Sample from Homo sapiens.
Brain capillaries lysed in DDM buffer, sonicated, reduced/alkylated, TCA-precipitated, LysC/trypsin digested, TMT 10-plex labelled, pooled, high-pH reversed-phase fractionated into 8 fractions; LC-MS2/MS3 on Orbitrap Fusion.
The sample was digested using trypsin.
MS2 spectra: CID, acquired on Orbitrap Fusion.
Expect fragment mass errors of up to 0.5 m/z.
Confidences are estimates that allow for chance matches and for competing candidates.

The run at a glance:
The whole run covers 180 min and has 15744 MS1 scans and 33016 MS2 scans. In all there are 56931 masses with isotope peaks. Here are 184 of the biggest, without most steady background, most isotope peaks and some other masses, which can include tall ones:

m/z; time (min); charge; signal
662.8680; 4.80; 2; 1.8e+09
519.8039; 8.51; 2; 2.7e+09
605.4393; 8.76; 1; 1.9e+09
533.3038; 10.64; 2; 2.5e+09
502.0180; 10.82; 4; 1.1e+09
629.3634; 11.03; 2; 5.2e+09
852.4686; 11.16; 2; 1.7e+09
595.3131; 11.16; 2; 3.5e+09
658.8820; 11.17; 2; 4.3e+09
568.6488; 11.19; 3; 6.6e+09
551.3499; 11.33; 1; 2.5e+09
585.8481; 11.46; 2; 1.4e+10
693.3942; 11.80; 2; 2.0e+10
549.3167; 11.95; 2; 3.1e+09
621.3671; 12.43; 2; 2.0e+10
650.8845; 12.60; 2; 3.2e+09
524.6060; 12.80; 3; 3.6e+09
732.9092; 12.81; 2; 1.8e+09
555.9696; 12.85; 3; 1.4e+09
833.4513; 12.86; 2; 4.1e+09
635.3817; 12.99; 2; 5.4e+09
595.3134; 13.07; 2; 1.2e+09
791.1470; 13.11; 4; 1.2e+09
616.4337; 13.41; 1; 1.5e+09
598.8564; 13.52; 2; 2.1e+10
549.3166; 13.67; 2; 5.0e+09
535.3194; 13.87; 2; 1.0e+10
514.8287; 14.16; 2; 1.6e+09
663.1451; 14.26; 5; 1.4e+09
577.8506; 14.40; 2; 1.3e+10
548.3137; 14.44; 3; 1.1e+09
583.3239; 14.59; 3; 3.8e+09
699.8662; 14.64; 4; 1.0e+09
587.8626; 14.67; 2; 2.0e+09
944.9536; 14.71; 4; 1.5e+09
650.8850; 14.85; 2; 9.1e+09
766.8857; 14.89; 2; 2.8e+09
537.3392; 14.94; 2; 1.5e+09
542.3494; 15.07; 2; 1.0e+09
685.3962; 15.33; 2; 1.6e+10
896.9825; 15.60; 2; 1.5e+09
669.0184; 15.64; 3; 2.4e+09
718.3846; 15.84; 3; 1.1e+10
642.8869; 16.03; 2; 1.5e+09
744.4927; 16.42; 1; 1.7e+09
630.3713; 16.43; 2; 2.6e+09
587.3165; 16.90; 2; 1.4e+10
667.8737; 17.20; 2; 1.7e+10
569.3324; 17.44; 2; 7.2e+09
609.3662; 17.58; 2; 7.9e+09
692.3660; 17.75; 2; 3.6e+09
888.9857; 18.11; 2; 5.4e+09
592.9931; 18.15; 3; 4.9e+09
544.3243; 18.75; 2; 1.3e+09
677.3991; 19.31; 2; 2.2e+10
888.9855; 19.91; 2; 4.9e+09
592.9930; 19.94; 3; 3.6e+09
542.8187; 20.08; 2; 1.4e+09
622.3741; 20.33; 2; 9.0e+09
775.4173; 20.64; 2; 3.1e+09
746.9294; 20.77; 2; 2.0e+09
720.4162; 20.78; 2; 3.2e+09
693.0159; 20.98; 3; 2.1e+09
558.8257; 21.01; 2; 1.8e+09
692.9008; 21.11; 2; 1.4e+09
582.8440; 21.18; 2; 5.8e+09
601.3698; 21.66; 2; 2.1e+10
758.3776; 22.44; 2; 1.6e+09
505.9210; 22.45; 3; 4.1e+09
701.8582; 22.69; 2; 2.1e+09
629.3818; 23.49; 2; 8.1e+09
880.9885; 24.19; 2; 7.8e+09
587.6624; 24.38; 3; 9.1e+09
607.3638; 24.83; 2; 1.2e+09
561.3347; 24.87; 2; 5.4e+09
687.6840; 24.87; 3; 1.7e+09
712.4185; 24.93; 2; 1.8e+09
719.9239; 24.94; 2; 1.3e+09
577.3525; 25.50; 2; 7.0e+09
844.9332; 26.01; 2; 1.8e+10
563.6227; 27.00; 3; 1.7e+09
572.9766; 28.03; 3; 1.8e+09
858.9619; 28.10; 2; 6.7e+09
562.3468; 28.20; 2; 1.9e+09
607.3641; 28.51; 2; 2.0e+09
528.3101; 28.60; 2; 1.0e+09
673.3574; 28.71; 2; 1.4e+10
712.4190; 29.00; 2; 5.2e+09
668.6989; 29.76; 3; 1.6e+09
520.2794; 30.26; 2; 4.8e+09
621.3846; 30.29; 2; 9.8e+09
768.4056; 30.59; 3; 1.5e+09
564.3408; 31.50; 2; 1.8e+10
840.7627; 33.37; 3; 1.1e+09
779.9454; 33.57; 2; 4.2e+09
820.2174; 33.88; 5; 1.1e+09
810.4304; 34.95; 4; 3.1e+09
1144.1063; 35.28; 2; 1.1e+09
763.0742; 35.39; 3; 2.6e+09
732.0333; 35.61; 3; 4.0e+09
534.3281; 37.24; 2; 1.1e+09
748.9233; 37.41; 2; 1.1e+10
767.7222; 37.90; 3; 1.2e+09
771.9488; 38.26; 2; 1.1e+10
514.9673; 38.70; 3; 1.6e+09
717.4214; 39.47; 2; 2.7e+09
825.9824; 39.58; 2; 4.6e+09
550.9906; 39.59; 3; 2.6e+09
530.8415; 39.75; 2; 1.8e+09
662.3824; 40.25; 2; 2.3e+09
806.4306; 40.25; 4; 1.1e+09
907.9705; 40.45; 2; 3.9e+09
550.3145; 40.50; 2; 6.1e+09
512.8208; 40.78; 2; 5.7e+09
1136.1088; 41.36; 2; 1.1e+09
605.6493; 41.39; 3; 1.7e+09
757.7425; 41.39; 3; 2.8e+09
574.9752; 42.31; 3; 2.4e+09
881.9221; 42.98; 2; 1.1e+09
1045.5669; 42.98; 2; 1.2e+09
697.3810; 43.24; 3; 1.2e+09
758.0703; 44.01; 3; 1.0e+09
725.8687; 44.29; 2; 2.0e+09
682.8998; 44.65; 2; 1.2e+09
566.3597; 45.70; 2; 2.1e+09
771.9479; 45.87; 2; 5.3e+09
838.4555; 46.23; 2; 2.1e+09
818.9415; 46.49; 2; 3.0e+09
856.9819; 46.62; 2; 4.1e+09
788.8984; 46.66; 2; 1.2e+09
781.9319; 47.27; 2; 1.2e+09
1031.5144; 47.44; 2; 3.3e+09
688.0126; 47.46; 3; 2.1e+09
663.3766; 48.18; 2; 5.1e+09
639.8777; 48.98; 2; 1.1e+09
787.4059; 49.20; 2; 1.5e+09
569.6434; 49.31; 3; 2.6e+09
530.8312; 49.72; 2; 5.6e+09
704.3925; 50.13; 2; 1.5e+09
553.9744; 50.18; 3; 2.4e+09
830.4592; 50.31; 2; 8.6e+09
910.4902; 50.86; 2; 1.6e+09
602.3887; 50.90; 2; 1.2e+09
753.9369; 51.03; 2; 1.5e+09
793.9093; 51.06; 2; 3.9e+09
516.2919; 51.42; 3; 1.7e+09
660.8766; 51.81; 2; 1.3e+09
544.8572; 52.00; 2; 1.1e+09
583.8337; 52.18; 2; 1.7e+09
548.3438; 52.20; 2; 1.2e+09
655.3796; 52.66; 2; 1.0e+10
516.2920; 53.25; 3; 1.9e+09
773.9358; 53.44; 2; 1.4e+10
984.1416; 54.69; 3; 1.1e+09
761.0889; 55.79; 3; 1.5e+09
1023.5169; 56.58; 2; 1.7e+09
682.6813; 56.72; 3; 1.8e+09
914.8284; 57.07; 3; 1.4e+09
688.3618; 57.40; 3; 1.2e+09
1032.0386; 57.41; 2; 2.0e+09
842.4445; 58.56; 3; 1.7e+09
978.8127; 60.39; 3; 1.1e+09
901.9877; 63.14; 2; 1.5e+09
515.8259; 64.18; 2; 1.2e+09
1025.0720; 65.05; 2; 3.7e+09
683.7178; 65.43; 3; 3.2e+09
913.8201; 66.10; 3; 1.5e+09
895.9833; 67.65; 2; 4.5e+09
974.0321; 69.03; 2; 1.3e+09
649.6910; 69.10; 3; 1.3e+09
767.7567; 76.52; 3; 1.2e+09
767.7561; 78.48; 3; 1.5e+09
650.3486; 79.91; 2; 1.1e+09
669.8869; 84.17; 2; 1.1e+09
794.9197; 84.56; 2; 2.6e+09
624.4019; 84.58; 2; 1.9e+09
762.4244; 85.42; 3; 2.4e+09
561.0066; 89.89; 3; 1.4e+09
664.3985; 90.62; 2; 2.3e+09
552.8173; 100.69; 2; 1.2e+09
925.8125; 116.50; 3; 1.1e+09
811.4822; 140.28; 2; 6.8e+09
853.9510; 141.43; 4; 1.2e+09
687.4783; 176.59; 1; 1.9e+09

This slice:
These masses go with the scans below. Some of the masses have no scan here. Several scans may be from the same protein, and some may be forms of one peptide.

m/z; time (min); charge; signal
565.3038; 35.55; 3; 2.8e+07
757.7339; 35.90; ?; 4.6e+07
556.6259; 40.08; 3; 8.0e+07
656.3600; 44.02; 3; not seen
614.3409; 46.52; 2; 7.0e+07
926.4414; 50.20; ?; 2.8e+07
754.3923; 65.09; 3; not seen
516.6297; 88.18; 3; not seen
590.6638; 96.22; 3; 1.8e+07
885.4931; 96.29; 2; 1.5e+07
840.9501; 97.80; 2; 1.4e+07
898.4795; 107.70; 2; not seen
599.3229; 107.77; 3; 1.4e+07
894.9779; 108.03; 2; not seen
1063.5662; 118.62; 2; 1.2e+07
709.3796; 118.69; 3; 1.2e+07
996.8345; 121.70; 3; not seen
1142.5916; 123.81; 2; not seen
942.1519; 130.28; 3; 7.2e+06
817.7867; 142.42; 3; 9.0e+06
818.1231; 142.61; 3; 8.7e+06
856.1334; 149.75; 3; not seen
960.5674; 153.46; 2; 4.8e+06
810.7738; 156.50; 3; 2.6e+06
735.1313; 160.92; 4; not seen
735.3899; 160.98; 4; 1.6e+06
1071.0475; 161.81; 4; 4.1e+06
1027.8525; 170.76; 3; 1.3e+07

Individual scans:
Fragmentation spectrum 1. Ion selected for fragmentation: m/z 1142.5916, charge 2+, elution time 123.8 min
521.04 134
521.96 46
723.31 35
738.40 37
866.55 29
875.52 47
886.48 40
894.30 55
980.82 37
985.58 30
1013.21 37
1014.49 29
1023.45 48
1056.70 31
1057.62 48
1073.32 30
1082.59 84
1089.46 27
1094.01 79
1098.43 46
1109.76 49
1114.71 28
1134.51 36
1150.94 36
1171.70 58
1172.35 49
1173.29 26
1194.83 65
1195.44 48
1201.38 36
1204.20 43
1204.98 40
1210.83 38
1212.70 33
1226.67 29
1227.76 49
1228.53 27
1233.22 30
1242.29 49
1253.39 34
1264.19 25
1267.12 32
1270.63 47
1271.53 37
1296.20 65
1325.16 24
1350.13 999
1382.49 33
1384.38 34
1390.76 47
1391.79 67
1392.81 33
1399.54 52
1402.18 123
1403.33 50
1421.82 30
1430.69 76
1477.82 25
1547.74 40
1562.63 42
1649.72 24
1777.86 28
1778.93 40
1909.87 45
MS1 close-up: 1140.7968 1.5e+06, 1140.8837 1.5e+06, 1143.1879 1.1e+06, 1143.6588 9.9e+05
Top hit: [TMT6plex]-YSEEGVYNVQYSFIK[TMT6plex] (highly likely)
Annotation: y4+ (723.31), y5+ (886.48), y6+ (1014.49), y8+ (1227.76), y9+ (1390.76), b4+ (738.40), b7+ (1057.62), b8+ (1171.70), b9+ (1270.63), b13-H2O+ (1777.86), b13-NH3+ (1778.93), a6+ (866.55), b9+ isotope (1271.53)

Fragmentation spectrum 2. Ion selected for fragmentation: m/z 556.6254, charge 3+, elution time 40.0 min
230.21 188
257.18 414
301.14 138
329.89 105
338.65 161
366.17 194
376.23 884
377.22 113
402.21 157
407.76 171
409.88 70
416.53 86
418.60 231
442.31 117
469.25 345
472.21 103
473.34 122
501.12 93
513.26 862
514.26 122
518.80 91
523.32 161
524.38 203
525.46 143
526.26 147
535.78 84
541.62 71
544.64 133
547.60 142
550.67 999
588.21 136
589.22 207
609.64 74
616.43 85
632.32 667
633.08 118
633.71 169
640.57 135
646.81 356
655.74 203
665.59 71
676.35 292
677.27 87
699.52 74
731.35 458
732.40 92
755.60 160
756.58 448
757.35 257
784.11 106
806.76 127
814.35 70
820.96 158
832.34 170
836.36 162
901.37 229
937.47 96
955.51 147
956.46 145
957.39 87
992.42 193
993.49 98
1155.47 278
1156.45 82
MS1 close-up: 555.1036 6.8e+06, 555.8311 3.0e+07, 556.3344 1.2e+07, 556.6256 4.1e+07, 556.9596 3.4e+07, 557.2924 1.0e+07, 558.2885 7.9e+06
Top hit: [TMT6plex]-GDVMVTC[Carbamidomethyl]YHK[TMT6plex] (almost certain)
Annotation: y1+ (376.23), y2+ (513.26), y2++ (257.18), y3+ (676.35), y3++ (338.65), y4+ (836.36), y5+ (937.47), y5++ (469.25), y6++ (518.80), y8++ (633.71), b2+ (402.21), b4+ (632.32), b5+ (731.35), b5++ (366.17), b6+ (832.34), b7+ (992.42), b8+ (1155.47), b9++ (646.81), b6-H2O+ (814.35), b6-H2O++ (407.76), a3+ (473.34), parent-H2O+++ (550.67), y1+ isotope (377.22), y2+ isotope (514.26), y3+ isotope (677.27), b5+ isotope (732.40), b7+ isotope (993.49), b8+ isotope (1156.45)

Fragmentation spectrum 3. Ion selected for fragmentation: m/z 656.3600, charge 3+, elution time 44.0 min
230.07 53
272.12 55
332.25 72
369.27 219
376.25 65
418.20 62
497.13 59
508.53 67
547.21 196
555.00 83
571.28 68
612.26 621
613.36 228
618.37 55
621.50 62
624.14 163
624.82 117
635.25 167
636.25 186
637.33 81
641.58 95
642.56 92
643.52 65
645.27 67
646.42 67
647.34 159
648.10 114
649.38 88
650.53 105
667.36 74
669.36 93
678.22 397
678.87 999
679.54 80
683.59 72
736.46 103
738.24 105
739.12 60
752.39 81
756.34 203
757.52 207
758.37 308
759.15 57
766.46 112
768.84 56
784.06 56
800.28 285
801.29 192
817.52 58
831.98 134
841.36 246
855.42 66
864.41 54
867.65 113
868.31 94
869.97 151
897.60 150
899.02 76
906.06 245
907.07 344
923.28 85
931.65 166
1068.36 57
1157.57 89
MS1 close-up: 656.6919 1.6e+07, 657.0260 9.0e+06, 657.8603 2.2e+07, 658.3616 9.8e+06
Top hit: [TMT6plex]-GPLDGSPYAQVQRPPR (almost certain)
Annotation: y2+ (272.12), y3+ (369.27), y6+ (752.39), y12++ (678.22), y15++ (841.36), b3+ (497.13), b4+ (612.26), b5+ (669.36), b6+ (756.34), b13++ (800.28), y5-H2O+ (635.25), y5-NH3+ (636.25), y15-H2O++ (831.98), b4+ isotope (613.36), y5-NH3+ isotope (637.33)

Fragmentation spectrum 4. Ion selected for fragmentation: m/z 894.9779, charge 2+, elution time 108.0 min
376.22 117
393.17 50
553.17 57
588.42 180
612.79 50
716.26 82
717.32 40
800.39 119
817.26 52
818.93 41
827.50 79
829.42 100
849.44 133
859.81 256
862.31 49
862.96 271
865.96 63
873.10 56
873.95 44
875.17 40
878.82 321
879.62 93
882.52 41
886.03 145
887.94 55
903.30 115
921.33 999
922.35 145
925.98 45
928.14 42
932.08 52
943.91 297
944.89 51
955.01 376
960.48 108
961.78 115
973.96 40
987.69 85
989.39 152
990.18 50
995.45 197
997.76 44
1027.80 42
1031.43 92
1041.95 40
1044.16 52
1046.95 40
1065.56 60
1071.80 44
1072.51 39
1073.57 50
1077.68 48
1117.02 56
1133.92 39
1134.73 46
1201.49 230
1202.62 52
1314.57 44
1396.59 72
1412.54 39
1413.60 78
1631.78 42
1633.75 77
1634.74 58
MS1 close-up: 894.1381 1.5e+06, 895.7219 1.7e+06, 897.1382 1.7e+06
Top hit: [TMT6plex]-YC[Carbamidomethyl]YIC[Carbamidomethyl]PDIVK[TMT6plex] (almost certain)
Annotation: y1+ (376.22), y3+ (588.42), y5+ (800.39), y6+ (960.48), y7+ (1073.57), b1+ (393.17), b2+ (553.17), b3+ (716.26), b4+ (829.42), b5+ (989.39), b7+ (1201.49), b8+ (1314.57), b9+ (1413.60), parent-H2O++ (886.03), b3+ isotope (717.32), b7+ isotope (1202.62)

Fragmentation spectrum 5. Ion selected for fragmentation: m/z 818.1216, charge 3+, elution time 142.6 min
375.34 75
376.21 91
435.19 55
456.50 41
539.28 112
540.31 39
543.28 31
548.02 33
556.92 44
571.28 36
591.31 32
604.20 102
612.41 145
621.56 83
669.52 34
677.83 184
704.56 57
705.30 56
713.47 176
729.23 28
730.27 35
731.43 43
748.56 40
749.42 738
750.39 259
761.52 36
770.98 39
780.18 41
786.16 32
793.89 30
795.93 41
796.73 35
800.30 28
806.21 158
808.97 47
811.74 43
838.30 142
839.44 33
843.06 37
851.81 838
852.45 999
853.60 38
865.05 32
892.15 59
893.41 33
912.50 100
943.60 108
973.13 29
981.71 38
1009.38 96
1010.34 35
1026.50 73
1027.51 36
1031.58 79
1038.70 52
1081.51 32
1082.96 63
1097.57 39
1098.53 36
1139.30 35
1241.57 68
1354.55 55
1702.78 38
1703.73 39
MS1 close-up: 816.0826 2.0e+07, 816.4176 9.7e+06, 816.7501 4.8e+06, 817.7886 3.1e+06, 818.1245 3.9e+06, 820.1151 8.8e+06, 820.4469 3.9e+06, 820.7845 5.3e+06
Top hit: [TMT6plex]-LLDPQTNTEIANYPIYK[TMT6plex] via the M+1 peak (more likely than not); alternatively [TMT6plex]-LLDPQTNTEIAN[Deamidated]YPIYK[TMT6plex] (less likely)
Either deamidation, or the instrument picked a heavier isotope.
Annotation (top candidate): y1+ (376.21), y2+ (539.28), y4+ (749.42), y4++ (375.34), y5+ (912.50), y6+ (1026.50), y7+ (1097.57), b3+ (571.28), b8++ (556.92), b9+ (1241.57), b9++ (621.56), b10+ (1354.55), b10++ (677.83), b11++ (713.47), b13+ (1702.78), b13++ (851.81), b16++ (1038.70), y4-H2O+ (731.43), b9-H2O++ (612.41), b12-H2O++ (761.52), b13-H2O++ (843.06), a3+ (543.28), y2+ isotope (540.31), y4+ isotope (750.39), y6+ isotope (1027.51), b13+ isotope (1703.73)

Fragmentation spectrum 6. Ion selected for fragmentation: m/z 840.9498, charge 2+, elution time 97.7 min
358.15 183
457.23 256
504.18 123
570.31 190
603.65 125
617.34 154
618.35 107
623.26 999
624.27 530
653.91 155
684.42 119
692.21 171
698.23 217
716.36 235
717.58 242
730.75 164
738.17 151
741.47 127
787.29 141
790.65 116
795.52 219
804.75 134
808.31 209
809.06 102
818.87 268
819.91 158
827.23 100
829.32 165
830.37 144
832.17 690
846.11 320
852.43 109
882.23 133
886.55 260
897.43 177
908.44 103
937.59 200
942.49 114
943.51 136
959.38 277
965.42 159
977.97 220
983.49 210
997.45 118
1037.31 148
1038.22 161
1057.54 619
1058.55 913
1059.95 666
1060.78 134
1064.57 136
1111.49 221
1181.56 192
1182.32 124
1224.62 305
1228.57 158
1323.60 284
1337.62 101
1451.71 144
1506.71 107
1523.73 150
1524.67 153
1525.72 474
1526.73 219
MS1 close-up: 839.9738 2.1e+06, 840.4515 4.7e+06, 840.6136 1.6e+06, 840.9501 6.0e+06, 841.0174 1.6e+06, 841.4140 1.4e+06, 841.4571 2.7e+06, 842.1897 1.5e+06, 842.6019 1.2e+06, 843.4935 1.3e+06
Top hit: [TMT6plex]-QVINGIESC[Carbamidomethyl]LYR (almost certain)
Annotation: y5+ (698.23), y6+ (827.23), y8+ (997.45), y9+ (1111.49), y10+ (1224.62), y11+ (1323.60), b1+ (358.15), b2+ (457.23), b3+ (570.31), b4+ (684.42), b5+ (741.47), b7+ (983.49), b11+ (1506.71), b7-H2O+ (965.42), parent-H2O++ (832.17)

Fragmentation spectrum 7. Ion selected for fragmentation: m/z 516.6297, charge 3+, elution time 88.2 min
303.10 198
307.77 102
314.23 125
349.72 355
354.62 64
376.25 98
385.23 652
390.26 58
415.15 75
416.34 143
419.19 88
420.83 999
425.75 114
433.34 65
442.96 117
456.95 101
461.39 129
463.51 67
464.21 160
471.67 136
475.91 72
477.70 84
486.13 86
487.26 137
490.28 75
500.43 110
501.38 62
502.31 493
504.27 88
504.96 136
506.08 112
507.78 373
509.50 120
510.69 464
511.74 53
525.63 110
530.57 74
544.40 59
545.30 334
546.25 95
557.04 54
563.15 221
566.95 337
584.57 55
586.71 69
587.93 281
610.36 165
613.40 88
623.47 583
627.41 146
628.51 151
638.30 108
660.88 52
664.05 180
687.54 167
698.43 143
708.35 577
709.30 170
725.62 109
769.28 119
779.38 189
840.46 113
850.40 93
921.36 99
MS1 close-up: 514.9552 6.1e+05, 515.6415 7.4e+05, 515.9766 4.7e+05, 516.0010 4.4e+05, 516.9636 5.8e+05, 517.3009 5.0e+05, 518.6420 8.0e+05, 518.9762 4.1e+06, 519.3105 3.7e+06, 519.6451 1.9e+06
Top hit: [TMT6plex]-GQVLAAAYELQR (almost certain)
Annotation: y2+ (303.10), y3+ (416.34), y4+ (545.30), y5+ (708.35), y5++ (354.62), y6+ (779.38), y6++ (390.26), y7+ (850.40), y7++ (425.75), y8++ (461.39), b2+ (415.15), b4+ (627.41), b5+ (698.43), b5++ (349.72), b6++ (385.23), b7+ (840.46), b7++ (420.83), b8++ (502.31), b9++ (566.95), b10++ (623.47), b11++ (687.54), b4-NH3+ (610.36), b6-H2O++ (376.25), parent-H2O+++ (510.69), y4+ isotope (546.25), y5+ isotope (709.30)

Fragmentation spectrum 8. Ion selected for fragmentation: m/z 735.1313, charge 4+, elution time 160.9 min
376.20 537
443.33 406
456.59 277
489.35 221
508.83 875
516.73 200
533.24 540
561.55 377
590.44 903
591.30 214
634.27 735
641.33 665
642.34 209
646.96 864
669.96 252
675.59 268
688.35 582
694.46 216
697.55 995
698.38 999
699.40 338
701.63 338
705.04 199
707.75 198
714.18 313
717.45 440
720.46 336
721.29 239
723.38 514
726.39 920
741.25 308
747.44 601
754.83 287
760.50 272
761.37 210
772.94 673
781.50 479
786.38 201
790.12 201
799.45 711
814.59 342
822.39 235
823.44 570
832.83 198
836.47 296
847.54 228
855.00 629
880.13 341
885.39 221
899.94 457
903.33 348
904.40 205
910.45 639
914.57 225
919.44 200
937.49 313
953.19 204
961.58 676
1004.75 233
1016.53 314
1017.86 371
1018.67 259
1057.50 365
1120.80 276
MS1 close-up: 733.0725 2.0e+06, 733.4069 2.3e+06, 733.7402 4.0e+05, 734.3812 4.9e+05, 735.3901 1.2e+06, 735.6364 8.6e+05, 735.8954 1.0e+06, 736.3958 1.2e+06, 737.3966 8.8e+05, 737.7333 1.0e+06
Top hit: [TMT6plex]-QGAAC[Carbamidomethyl]SVLYLTSVETESLTGPQAVAR (highly likely)
Annotation: y6+ (641.33), y7+ (698.38), y8+ (799.45), y15++ (772.94), y16++ (823.44), y17++ (880.13), y18++ (961.58), y19++ (1017.86), b5+ (717.45), b7+ (903.33), b8+ (1016.53), b14++ (855.00), b19++ (1120.80), b6-H2O+ (786.38), b7-H2O+ (885.39), b17-H2O++ (1004.75), y6+ isotope (642.34), y7+ isotope (699.40), b7+ isotope (904.40)

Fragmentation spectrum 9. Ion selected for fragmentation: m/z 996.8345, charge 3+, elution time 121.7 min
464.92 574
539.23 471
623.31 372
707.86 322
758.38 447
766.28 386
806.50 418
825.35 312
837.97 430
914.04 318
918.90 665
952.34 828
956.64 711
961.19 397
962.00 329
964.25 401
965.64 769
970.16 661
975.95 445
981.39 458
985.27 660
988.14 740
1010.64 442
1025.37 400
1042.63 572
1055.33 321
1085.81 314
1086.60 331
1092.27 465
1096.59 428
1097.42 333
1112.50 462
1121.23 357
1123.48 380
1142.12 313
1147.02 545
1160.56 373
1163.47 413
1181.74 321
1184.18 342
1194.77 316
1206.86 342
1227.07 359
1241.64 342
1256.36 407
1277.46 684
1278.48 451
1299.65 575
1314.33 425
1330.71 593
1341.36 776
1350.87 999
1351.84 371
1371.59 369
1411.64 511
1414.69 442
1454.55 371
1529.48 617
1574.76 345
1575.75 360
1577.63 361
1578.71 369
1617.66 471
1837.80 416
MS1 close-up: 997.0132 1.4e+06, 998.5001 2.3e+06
Top hit: [TMT6plex]-VSSSPAPAVSWLYHNEEVTTISDNR (almost certain)
Annotation: y7+ (806.50), y10+ (1163.47), y11+ (1277.46), y12+ (1414.69), y12++ (707.86), y13+ (1577.63), y24++ (1330.71), b6+ (758.38), b9+ (1025.37), b10+ (1112.50), b12+ (1411.64), b13+ (1574.76), b17++ (1042.63), b18++ (1092.27), b23++ (1350.87), y11+ isotope (1278.48), b13+ isotope (1575.75), y13+ isotope (1578.71)

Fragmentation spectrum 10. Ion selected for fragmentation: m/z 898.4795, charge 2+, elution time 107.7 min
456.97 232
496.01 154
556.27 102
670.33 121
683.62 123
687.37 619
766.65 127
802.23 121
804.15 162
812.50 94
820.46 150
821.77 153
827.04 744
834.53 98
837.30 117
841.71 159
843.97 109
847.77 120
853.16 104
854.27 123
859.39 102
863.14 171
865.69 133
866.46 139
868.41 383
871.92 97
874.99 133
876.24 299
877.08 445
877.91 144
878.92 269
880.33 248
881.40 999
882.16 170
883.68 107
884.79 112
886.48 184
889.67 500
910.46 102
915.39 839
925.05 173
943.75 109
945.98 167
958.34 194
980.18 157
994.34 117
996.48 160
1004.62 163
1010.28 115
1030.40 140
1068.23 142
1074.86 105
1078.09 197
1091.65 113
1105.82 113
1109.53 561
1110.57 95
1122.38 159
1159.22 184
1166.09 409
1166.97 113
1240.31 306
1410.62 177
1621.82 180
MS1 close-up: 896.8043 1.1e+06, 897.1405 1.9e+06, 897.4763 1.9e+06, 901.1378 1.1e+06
Top hit: [TMT6plex]-RWDLDLTYVTER (highly likely)
Annotation: y7+ (881.40), y8+ (996.48), y9+ (1109.53), y11+ (1410.62), b3+ (687.37), b5+ (915.39), b11+ (1621.82), b3-NH3+ (670.33), parent-H2O++ (889.67), y9+ isotope (1110.57)

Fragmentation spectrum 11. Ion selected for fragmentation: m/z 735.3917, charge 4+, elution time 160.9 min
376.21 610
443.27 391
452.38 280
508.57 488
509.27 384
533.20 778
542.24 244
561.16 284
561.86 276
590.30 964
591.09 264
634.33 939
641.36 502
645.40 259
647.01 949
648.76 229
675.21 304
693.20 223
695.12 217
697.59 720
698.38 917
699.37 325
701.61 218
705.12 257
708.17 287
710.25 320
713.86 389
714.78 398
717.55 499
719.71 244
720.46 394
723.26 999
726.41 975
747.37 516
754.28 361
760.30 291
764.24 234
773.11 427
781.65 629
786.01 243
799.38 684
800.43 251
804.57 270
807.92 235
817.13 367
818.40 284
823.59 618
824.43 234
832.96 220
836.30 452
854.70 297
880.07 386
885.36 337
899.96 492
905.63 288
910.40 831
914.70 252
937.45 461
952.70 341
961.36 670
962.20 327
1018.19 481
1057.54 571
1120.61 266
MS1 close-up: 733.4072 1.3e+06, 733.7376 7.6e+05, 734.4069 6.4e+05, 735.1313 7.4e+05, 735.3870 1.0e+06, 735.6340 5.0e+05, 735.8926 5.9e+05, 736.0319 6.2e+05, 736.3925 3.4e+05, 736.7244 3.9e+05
Top hit: [TMT6plex]-QGAAC[Carbamidomethyl]SVLYLTSVETESLTGPQAVAR via the M+1 peak (highly likely)
Annotation: y6+ (641.36), y7+ (698.38), y8+ (799.38), y15++ (773.11), y16++ (823.59), y17++ (880.07), y19++ (1018.19), b6+ (804.57), b7++ (452.38), b15++ (905.63), b19++ (1120.61), y7+ isotope (699.37), y8+ isotope (800.43)

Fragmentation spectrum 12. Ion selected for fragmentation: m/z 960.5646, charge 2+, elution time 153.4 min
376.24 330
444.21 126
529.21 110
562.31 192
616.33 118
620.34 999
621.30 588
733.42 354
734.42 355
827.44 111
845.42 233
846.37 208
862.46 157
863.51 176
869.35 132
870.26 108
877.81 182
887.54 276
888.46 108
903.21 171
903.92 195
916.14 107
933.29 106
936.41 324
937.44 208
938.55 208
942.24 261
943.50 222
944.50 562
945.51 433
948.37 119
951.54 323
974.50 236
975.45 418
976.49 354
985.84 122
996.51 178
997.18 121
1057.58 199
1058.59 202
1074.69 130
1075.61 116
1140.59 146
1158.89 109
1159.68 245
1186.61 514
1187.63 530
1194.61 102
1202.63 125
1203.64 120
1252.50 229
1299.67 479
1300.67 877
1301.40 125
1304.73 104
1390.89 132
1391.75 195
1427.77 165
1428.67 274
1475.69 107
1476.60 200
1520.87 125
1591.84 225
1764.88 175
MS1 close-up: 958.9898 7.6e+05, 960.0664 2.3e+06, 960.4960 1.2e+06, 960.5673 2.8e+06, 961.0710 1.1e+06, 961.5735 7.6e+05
Top hit: [TMT6plex]-VAESTQ[Deamidated]VLELPFK[TMT6plex] (about even); alternatively [TMT6plex]-VAESTQVLELPFK[TMT6plex] via the M+1 peak (less likely)
Either deamidation, or the instrument picked a heavier isotope.
Annotation (top candidate): y1+ (376.24), y3+ (620.34), y4+ (733.42), y5+ (862.46), y6+ (975.45), y7+ (1074.69), y8+ (1203.64), y9+ (1304.73), y10+ (1391.75), y11+ (1520.87), y12+ (1591.84), b3+ (529.21), b4+ (616.33), b8+ (1058.59), b9+ (1187.63), b10+ (1300.67), y5-NH3+ (845.42), y7-NH3+ (1057.58), y8-NH3+ (1186.61), parent-H2O++ (951.54)

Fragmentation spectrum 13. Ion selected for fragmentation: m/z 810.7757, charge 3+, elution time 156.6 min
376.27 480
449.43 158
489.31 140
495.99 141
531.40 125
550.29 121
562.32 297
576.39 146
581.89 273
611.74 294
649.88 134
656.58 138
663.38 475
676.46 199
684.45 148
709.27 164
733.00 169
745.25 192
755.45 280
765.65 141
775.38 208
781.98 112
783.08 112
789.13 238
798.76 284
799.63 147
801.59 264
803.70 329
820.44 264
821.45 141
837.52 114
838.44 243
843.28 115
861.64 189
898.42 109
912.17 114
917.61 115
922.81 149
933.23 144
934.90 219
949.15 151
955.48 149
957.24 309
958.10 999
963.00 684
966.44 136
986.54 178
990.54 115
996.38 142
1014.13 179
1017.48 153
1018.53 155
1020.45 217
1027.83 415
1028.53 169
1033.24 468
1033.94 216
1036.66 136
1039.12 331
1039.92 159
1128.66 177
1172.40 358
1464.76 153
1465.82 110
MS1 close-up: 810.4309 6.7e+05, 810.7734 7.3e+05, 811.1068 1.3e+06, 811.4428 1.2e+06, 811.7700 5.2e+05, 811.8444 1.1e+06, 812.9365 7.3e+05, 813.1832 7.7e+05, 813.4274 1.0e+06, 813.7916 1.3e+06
Top hit: [TMT6plex]-ALGAAAAGPELAELQEM[Oxidation]WK[TMT6plex] (highly likely)
Annotation: y1+ (376.27), y2+ (562.32), y3+ (709.27), y5+ (966.44), b6+ (684.45), b7+ (755.45), b11++ (576.39), b12++ (611.74), b13++ (676.46), b14+ (1464.76), b14++ (733.00), b16++ (861.64), b17++ (934.90), b18++ (1027.83), y4-H2O+ (820.44), y4+ or y12++ (838.44), y4-H2O+ isotope (821.45), b14+ isotope (1465.82)

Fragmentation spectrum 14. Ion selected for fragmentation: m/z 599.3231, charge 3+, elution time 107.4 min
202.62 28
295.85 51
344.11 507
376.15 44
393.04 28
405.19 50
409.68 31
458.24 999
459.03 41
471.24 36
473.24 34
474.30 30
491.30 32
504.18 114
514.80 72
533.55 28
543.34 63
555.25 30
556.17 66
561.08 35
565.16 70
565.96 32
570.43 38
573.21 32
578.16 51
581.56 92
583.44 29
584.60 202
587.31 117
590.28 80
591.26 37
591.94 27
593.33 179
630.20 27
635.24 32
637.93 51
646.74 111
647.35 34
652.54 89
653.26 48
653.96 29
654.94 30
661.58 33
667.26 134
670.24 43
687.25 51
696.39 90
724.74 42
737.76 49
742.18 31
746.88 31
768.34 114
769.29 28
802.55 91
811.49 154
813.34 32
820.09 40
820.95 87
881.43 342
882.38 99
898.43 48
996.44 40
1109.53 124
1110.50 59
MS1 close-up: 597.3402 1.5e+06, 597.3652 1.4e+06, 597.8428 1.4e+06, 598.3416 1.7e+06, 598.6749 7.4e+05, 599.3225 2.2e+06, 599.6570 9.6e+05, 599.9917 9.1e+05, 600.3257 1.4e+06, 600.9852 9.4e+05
Same neutral mass as scan 10, at another charge and at about the same time. Recurring here: scan 10's y7+, y8+ and y9+.
Top hit: [TMT6plex]-RWDLDLTYVTER (almost certain)
Annotation: y3+ (405.19), y4+ (504.18), y5+ (667.26), y6+ (768.34), y7+ (881.43), y8+ (996.44), y9+ (1109.53), b3++ (344.11), b5++ (458.24), b6++ (514.80), b8++ (646.74), b9++ (696.39), b10++ (746.88), b11++ (811.49), b5-NH3+ (898.43), b11-H2O++ (802.55), parent-H2O+++ (593.33), y6+ isotope (769.29), y7+ isotope (882.38), y9+ isotope (1110.50)

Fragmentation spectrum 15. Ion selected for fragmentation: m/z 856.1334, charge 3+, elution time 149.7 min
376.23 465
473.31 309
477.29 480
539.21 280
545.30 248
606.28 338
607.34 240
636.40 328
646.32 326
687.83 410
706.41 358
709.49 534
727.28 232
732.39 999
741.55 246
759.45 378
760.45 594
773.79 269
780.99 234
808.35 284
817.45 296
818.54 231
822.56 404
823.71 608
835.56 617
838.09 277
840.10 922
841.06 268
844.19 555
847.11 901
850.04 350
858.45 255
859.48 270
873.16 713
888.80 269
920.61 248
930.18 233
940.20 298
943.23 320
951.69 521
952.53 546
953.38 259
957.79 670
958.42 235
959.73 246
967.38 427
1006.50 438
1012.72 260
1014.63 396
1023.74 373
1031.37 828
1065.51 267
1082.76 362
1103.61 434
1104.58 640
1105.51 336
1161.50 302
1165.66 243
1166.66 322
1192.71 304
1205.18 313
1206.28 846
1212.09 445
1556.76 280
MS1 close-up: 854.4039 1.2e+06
Top hit: [TMT6plex]-EALALC[Carbamidomethyl]TDRDLQEIGIPLGPR (almost certain)
Annotation: y5+ (539.21), y7+ (709.49), y8+ (822.56), y9+ (951.69), y11+ (1192.71), y13++ (732.39), y18++ (1012.72), y20++ (1104.58), b5+ (727.28), b8+ (1103.61), b10++ (687.83), b12++ (808.35), b13++ (873.16), b15++ (958.42), b16++ (1014.63), y14-H2O++ (780.99), a6+ (859.48), y16++ or b14-H2O++ (920.61)

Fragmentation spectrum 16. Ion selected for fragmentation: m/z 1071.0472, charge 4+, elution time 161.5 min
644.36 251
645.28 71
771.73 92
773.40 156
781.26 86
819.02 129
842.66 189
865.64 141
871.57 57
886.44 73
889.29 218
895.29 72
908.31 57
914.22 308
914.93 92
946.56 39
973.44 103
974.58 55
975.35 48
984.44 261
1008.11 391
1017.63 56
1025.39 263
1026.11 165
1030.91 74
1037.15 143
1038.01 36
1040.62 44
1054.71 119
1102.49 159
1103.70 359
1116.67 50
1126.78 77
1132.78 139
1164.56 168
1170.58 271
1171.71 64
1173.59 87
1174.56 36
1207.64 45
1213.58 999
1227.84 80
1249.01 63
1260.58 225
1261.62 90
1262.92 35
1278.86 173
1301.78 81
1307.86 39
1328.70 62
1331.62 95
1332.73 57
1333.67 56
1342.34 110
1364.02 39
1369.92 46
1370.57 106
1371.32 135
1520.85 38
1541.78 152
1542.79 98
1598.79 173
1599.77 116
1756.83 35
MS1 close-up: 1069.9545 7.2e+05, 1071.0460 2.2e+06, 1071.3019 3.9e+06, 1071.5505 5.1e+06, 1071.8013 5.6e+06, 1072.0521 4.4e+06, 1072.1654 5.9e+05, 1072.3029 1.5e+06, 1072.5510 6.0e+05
Top hit: [TMT6plex]-LSYEIPTEEGGDRYPLPGHLASAGPLASAESLEPVSWR (almost certain)
Annotation: y5+ (644.36), y6+ (773.40), y7+ (886.44), y8+ (973.44), y9+ (1102.49), y10+ (1173.59), y11+ (1260.58), y12+ (1331.62), y14+ (1541.78), y15+ (1598.79), y17+ (1756.83), y22++ (1116.67), b12+ (1520.85), b16++ (1025.39), b19+++ (781.26), b20++ (1227.84), b20+++ (819.02), b21+++ (842.66), b23++ (1342.34), b24++ (1370.57), b24+++ (914.22), b26+++ (984.44), b27+++ (1008.11), b28+++ (1037.15), b30+++ (1103.70), b31+++ (1132.78), b33+++ (1213.58), b35+++ or y36-H2O+++ (1278.86), y5+ isotope (645.28), y8+ isotope (974.58), y10+ isotope (1174.56), y11+ isotope (1261.62), y12+ isotope (1332.73), y14+ isotope (1542.79), y15+ isotope (1599.77)

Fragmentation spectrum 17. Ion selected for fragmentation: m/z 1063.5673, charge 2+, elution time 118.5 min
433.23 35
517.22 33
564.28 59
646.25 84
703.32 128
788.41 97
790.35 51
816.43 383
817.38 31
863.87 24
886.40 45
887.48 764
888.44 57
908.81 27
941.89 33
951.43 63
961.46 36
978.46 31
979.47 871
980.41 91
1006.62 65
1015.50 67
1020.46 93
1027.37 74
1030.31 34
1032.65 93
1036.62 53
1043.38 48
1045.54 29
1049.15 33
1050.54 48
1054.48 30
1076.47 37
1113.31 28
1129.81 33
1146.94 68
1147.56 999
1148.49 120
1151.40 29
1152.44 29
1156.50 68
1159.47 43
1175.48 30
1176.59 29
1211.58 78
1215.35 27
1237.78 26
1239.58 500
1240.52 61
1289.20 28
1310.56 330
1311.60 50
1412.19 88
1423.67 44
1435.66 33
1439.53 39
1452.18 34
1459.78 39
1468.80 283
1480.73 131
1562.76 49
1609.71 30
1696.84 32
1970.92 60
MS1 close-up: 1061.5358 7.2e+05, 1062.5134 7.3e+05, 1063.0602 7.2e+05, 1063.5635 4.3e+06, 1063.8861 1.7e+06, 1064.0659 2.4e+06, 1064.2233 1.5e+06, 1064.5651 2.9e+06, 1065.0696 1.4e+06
Top hit: [TMT6plex]-SLSEGLYPYPPEMGK[TMT6plex] (almost certain)
Annotation: y2+ (433.23), y3+ (564.28), y5+ (790.35), y6+ (887.48), y7+ (1050.54), y8+ (1147.56), y9+ (1310.56), y10+ (1423.67), y11+ (1480.73), y12+ (1609.71), y13+ (1696.84), b3+ (517.22), b4+ (646.25), b5+ (703.32), b6+ (816.43), b7+ (979.47), b8+ (1076.47), b9+ (1239.58), b12+ (1562.76), b7-H2O+ (961.46), a6+ (788.41), a7+ (951.43), a9+ (1211.58), parent-H2O++ (1054.48), b6+ isotope (817.38), y6+ isotope (888.44), b7+ isotope (980.41), y8+ isotope (1148.49), b9+ isotope (1240.52), y9+ isotope (1311.60)

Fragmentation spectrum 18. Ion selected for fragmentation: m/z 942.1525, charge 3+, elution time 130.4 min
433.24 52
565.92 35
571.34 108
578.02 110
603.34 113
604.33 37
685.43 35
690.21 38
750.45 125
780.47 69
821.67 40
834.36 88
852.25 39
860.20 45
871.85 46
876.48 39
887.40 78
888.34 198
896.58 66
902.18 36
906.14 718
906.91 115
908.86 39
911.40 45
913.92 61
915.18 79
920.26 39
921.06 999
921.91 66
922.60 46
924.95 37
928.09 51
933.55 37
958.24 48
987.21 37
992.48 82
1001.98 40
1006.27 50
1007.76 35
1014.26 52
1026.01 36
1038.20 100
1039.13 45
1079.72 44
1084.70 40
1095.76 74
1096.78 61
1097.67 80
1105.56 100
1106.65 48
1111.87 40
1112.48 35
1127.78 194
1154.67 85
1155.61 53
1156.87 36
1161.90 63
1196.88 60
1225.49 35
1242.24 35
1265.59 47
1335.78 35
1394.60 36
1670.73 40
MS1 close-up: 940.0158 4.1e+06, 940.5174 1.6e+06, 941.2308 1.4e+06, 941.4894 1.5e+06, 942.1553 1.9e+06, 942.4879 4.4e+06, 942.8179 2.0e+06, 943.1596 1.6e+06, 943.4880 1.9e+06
Top hit: [TMT6plex]-IIDGGSGYLC[Carbamidomethyl]EM[Oxidation]EPVAHFGLGK[TMT6plex] (almost certain)
Annotation: y2+ (433.24), y4+ (603.34), y5+ (750.45), y6+ (887.40), y9+ (1154.67), y9++ (578.02), y12++ (780.47), y19++ (1127.78), b3+ (571.34), b5+ (685.43), b8+ (992.48), b9+ (1105.56), b10+ (1265.59), b11+ (1394.60), b13+ (1670.73), b17++ (1038.20), b15-H2O++ (924.95), y4+ isotope (604.33), b9+ isotope (1106.65), y9+ isotope (1155.61)

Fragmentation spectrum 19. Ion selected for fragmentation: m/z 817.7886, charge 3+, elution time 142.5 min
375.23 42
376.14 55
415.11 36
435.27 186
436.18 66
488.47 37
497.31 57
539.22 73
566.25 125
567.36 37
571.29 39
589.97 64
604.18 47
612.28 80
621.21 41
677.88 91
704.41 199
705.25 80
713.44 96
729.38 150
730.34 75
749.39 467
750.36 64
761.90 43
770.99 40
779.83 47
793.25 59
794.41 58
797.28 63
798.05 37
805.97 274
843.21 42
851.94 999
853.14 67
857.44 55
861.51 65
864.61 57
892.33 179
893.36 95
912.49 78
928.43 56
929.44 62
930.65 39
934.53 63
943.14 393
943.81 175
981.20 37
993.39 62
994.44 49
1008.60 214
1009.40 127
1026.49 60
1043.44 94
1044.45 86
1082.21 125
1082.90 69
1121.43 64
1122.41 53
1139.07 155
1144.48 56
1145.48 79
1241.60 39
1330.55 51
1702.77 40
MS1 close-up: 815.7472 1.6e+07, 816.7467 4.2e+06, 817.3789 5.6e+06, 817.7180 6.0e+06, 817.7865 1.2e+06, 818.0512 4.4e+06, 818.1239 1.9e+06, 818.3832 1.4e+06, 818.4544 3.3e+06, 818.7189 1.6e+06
Top hit: [TMT6plex]-LLDPQTNTEIANYPIYK[TMT6plex] (almost certain)
Annotation: y1+ (376.14), y2+ (539.22), y4+ (749.39), y4++ (375.23), y5+ (912.49), y6+ (1026.49), y13++ (892.33), b3+ (571.29), b9+ (1241.60), b9++ (621.21), b10++ (677.88), b11++ (713.44), b13+ (1702.77), b13++ (851.94), y6-H2O+ (1008.60), b9-H2O++ (612.28), b11-H2O++ (704.41), y4+ isotope (750.36), y6-H2O+ isotope (1009.40)

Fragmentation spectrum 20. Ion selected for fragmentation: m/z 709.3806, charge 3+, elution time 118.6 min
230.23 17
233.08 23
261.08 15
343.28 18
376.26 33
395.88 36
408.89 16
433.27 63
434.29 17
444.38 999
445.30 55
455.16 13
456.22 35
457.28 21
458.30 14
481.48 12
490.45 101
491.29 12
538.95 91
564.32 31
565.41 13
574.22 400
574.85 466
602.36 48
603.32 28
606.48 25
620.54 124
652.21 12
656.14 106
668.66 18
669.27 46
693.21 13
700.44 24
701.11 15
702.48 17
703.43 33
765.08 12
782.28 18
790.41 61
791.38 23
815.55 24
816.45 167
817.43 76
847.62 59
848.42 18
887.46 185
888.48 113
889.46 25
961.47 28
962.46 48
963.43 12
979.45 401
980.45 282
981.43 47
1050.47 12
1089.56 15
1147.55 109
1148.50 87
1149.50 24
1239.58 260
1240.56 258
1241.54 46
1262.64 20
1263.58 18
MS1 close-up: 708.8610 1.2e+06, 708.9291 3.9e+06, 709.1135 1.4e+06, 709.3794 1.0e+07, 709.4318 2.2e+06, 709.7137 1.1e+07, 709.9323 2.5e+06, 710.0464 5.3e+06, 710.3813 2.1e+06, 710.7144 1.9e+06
The same neutral mass as scan 17, at another charge and at about the same time. Shared peaks include scan 17's b6+, b7+, b9+, y2+, y3+, y5+, y6+ and y8+.
Top hit: [TMT6plex]-SLSEGLYPYPPEMGK[TMT6plex] (almost certain)
Annotation: y1+ (376.26), y2+ (433.27), y3+ (564.32), y5+ (790.41), y5++ (395.88), y6+ (887.46), y6++ (444.38), y8+ (1147.55), y8++ (574.22), y9++ (656.14), b6+ (816.45), b7+ (979.45), b7++ (490.45), b8++ (538.95), b9+ (1239.58), b9++ (620.54), b13++ (847.62), b7-H2O+ (961.47), y2+ isotope (434.29), y3+ isotope (565.41), y5+ isotope (791.38), b6+ isotope (817.43), y6+ isotope (888.48), b7+ isotope (980.45), y8+ isotope (1148.50)

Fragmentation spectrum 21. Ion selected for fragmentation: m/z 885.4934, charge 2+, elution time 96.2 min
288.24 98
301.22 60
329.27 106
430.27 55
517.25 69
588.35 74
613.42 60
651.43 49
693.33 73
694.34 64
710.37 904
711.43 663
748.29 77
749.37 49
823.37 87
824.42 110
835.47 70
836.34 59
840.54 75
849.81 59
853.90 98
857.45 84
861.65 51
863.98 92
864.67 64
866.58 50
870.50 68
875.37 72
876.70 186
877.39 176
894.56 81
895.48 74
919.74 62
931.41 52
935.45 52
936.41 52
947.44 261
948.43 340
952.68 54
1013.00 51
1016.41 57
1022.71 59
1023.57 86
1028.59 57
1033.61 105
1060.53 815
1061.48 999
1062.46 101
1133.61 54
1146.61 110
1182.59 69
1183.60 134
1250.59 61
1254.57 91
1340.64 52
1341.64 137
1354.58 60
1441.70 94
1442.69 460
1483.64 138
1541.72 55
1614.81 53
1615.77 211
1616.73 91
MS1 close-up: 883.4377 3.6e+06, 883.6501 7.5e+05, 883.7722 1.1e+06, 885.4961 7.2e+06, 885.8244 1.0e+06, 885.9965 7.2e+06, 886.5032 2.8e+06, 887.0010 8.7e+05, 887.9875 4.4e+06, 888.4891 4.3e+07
Top hit: [TMT6plex]-VTSAC[Carbamidomethyl]QALPPVELR (almost certain)
Annotation: y2+ (288.24), y5+ (613.42), y6+ (710.37), y7+ (823.37), y8+ (894.56), y9+ (1022.71), y10+ (1182.59), y12+ (1340.64), y13+ (1441.70), b1+ (329.27), b2+ (430.27), b3+ (517.25), b4+ (588.35), b5+ (748.29), b7+ (947.44), b8+ (1060.53), b10+ (1254.57), y6-NH3+ (693.33), a1+ (301.22), parent-H2O++ (876.70)

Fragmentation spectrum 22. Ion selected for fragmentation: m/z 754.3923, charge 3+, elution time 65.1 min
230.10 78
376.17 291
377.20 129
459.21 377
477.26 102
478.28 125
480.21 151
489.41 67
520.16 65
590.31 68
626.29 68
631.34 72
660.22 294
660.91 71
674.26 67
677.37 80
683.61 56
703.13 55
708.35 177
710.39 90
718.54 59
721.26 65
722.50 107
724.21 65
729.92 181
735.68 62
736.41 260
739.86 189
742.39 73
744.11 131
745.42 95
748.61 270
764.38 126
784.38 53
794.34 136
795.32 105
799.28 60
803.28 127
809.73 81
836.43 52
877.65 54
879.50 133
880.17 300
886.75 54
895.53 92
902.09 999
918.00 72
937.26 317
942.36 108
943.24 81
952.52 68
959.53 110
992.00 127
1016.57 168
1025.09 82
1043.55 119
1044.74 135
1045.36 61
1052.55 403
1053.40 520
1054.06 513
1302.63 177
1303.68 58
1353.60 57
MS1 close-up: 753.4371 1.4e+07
Top hit: [TMT6plex]-NDGSAERPYFMSSTLK[TMT6plex] (almost certain)
Annotation: y1+ (376.17), y2+ (489.41), y3+ (590.31), y4+ (677.37), y5+ (764.38), y6+ (895.53), y9+ (1302.63), y10++ (729.92), y11++ (794.34), y14++ (902.09), b2+ (459.21), b2++ (230.10), b5+ (674.26), b6+ (803.28), b7++ (480.21), b10++ (683.61), b13++ (836.43), b14++ (886.75), b7-NH3+ (942.36), y15++ or b7+ (959.53), parent-H2O+++ (748.61), b7-NH3+ isotope (943.24), y9+ isotope (1303.68)

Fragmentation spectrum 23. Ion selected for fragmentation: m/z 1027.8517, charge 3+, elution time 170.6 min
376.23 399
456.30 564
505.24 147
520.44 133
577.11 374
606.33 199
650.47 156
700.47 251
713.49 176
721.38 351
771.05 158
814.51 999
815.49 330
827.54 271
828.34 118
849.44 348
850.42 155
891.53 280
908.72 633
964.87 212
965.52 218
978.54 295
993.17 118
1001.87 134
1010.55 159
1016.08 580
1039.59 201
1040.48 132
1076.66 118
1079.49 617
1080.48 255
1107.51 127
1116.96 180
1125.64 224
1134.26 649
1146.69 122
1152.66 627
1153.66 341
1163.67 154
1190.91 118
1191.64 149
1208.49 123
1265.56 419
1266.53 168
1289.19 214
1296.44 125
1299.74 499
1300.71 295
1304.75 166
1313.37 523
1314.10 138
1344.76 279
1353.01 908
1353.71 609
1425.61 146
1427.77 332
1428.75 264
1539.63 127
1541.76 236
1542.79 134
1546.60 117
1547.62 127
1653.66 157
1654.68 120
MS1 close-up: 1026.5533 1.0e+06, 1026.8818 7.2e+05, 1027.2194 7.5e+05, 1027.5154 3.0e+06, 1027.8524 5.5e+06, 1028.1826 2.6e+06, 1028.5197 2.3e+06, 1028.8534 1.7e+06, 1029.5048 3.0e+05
Top hit: [TMT6plex]-LLPFNPQLFQNNC[Carbamidomethyl]GETEQDTEK[TMT6plex] via the M+1 peak (more likely than not)
Annotation: y1+ (376.23), y2+ (505.24), y3+ (606.33), y4+ (721.38), y5+ (849.44), y6+ (978.54), y7+ (1079.49), y8+ (1208.49), y9+ (1265.56), y10+ (1425.61), y10++ (713.49), y11+ (1539.63), y12+ (1653.66), y12++ (827.54), y13++ (891.53), y14++ (964.87), y17++ (1134.26), y18++ (1190.91), y20++ (1313.37), b2+ (456.30), b4+ (700.47), b5+ (814.51), b7+ (1039.59), b7++ (520.44), b8+ (1152.66), b9+ (1299.74), b9++ (650.47), b10+ (1427.77), b11+ (1541.76), b13++ (908.72), b15++ (1001.87), b17++ (1116.96), b21++ (1353.01), y16-H2O++ (1076.66), b17-H2O++ (1107.51), b5+ isotope (815.49), y5+ isotope (850.42), b7+ isotope (1040.48), y7+ isotope (1080.48), b8+ isotope (1153.66), y9+ isotope (1266.53), b9+ isotope (1300.71), b10+ isotope (1428.75), b11+ isotope (1542.79), y12+ isotope (1654.68)

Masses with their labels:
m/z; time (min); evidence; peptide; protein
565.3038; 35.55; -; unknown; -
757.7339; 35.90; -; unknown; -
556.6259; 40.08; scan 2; [TMT6plex]-GDVMVTC[Carbamidomethyl]YHK[TMT6plex]; TNS2
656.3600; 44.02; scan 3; [TMT6plex]-GPLDGSPYAQVQRPPR; TNS2
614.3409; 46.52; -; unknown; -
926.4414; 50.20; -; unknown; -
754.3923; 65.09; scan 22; [TMT6plex]-NDGSAERPYFMSSTLK[TMT6plex]; SLC44A2
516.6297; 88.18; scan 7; [TMT6plex]-GQVLAAAYELQR; SPTBN2
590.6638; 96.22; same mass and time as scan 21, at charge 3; [TMT6plex]-VTSAC[Carbamidomethyl]QALPPVELR; TNS2
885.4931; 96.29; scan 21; [TMT6plex]-VTSAC[Carbamidomethyl]QALPPVELR; TNS2
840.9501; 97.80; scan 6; [TMT6plex]-QVINGIESC[Carbamidomethyl]LYR; ENDOD1
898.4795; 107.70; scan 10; [TMT6plex]-RWDLDLTYVTER; TNS2
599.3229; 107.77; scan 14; [TMT6plex]-RWDLDLTYVTER; TNS2
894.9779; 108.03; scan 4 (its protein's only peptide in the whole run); [TMT6plex]-YC[Carbamidomethyl]YIC[Carbamidomethyl]PDIVK[TMT6plex]; ACTR3B (or a close relative) (rests on one peptide)
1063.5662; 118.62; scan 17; [TMT6plex]-SLSEGLYPYPPEMGK[TMT6plex]; TNS2
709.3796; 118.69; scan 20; [TMT6plex]-SLSEGLYPYPPEMGK[TMT6plex]; TNS2
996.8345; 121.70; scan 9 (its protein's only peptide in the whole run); [TMT6plex]-VSSSPAPAVSWLYHNEEVTTISDNR; NCAM2 (rests on one peptide)
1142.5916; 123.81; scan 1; [TMT6plex]-YSEEGVYNVQYSFIK[TMT6plex]; ABHD10
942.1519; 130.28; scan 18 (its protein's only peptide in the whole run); [TMT6plex]-IIDGGSGYLC[Carbamidomethyl]EM[Oxidation]EPVAHFGLGK[TMT6plex]; CRTAC1 (rests on one peptide)
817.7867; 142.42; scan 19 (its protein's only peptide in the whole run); [TMT6plex]-LLDPQTNTEIANYPIYK[TMT6plex]; RABGAP1 (rests on one peptide)
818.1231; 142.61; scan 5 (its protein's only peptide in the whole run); [TMT6plex]-LLDPQTNTEIANYPIYK[TMT6plex] via the M+1 peak (uncertain); RABGAP1 (rests on one peptide)
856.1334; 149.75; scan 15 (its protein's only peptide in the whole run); [TMT6plex]-EALALC[Carbamidomethyl]TDRDLQEIGIPLGPR; DDHD2 (rests on one peptide)
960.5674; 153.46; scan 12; [TMT6plex]-VAESTQ[Deamidated]VLELPFK[TMT6plex] (only a guess); SERPINC1 of Bos taurus, a contaminant, if the peptide is right
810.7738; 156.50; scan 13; [TMT6plex]-ALGAAAAGPELAELQEM[Oxidation]WK[TMT6plex]; SPTBN2
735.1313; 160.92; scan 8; [TMT6plex]-QGAAC[Carbamidomethyl]SVLYLTSVETESLTGPQAVAR; TNS2
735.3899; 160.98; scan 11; [TMT6plex]-QGAAC[Carbamidomethyl]SVLYLTSVETESLTGPQAVAR via the M+1 peak; TNS2
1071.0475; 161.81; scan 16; [TMT6plex]-LSYEIPTEEGGDRYPLPGHLASAGPLASAESLEPVSWR; TNS2
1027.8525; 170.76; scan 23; [TMT6plex]-LLPFNPQLFQNNC[Carbamidomethyl]GETEQDTEK[TMT6plex] via the M+1 peak (uncertain); ENDOD1, if the peptide is right

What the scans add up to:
- Scans 2, 3, 8, 10, 11, 14, 16, 17, 20 and 21: 7 peptides of Tensin-2 (TNS2, Q63HR2). These scans cover residues 75-88, 128-139, 362-371, 476-491, 646-660, 844-881 and 1272-1297 of its 1409 residues.
- Scans 7 and 13: 2 peptides of Spectrin beta chain, non-erythrocytic 2 (SPTBN2, O15020). These scans cover residues 1553-1571 and 1794-1805 of its 2390 residues.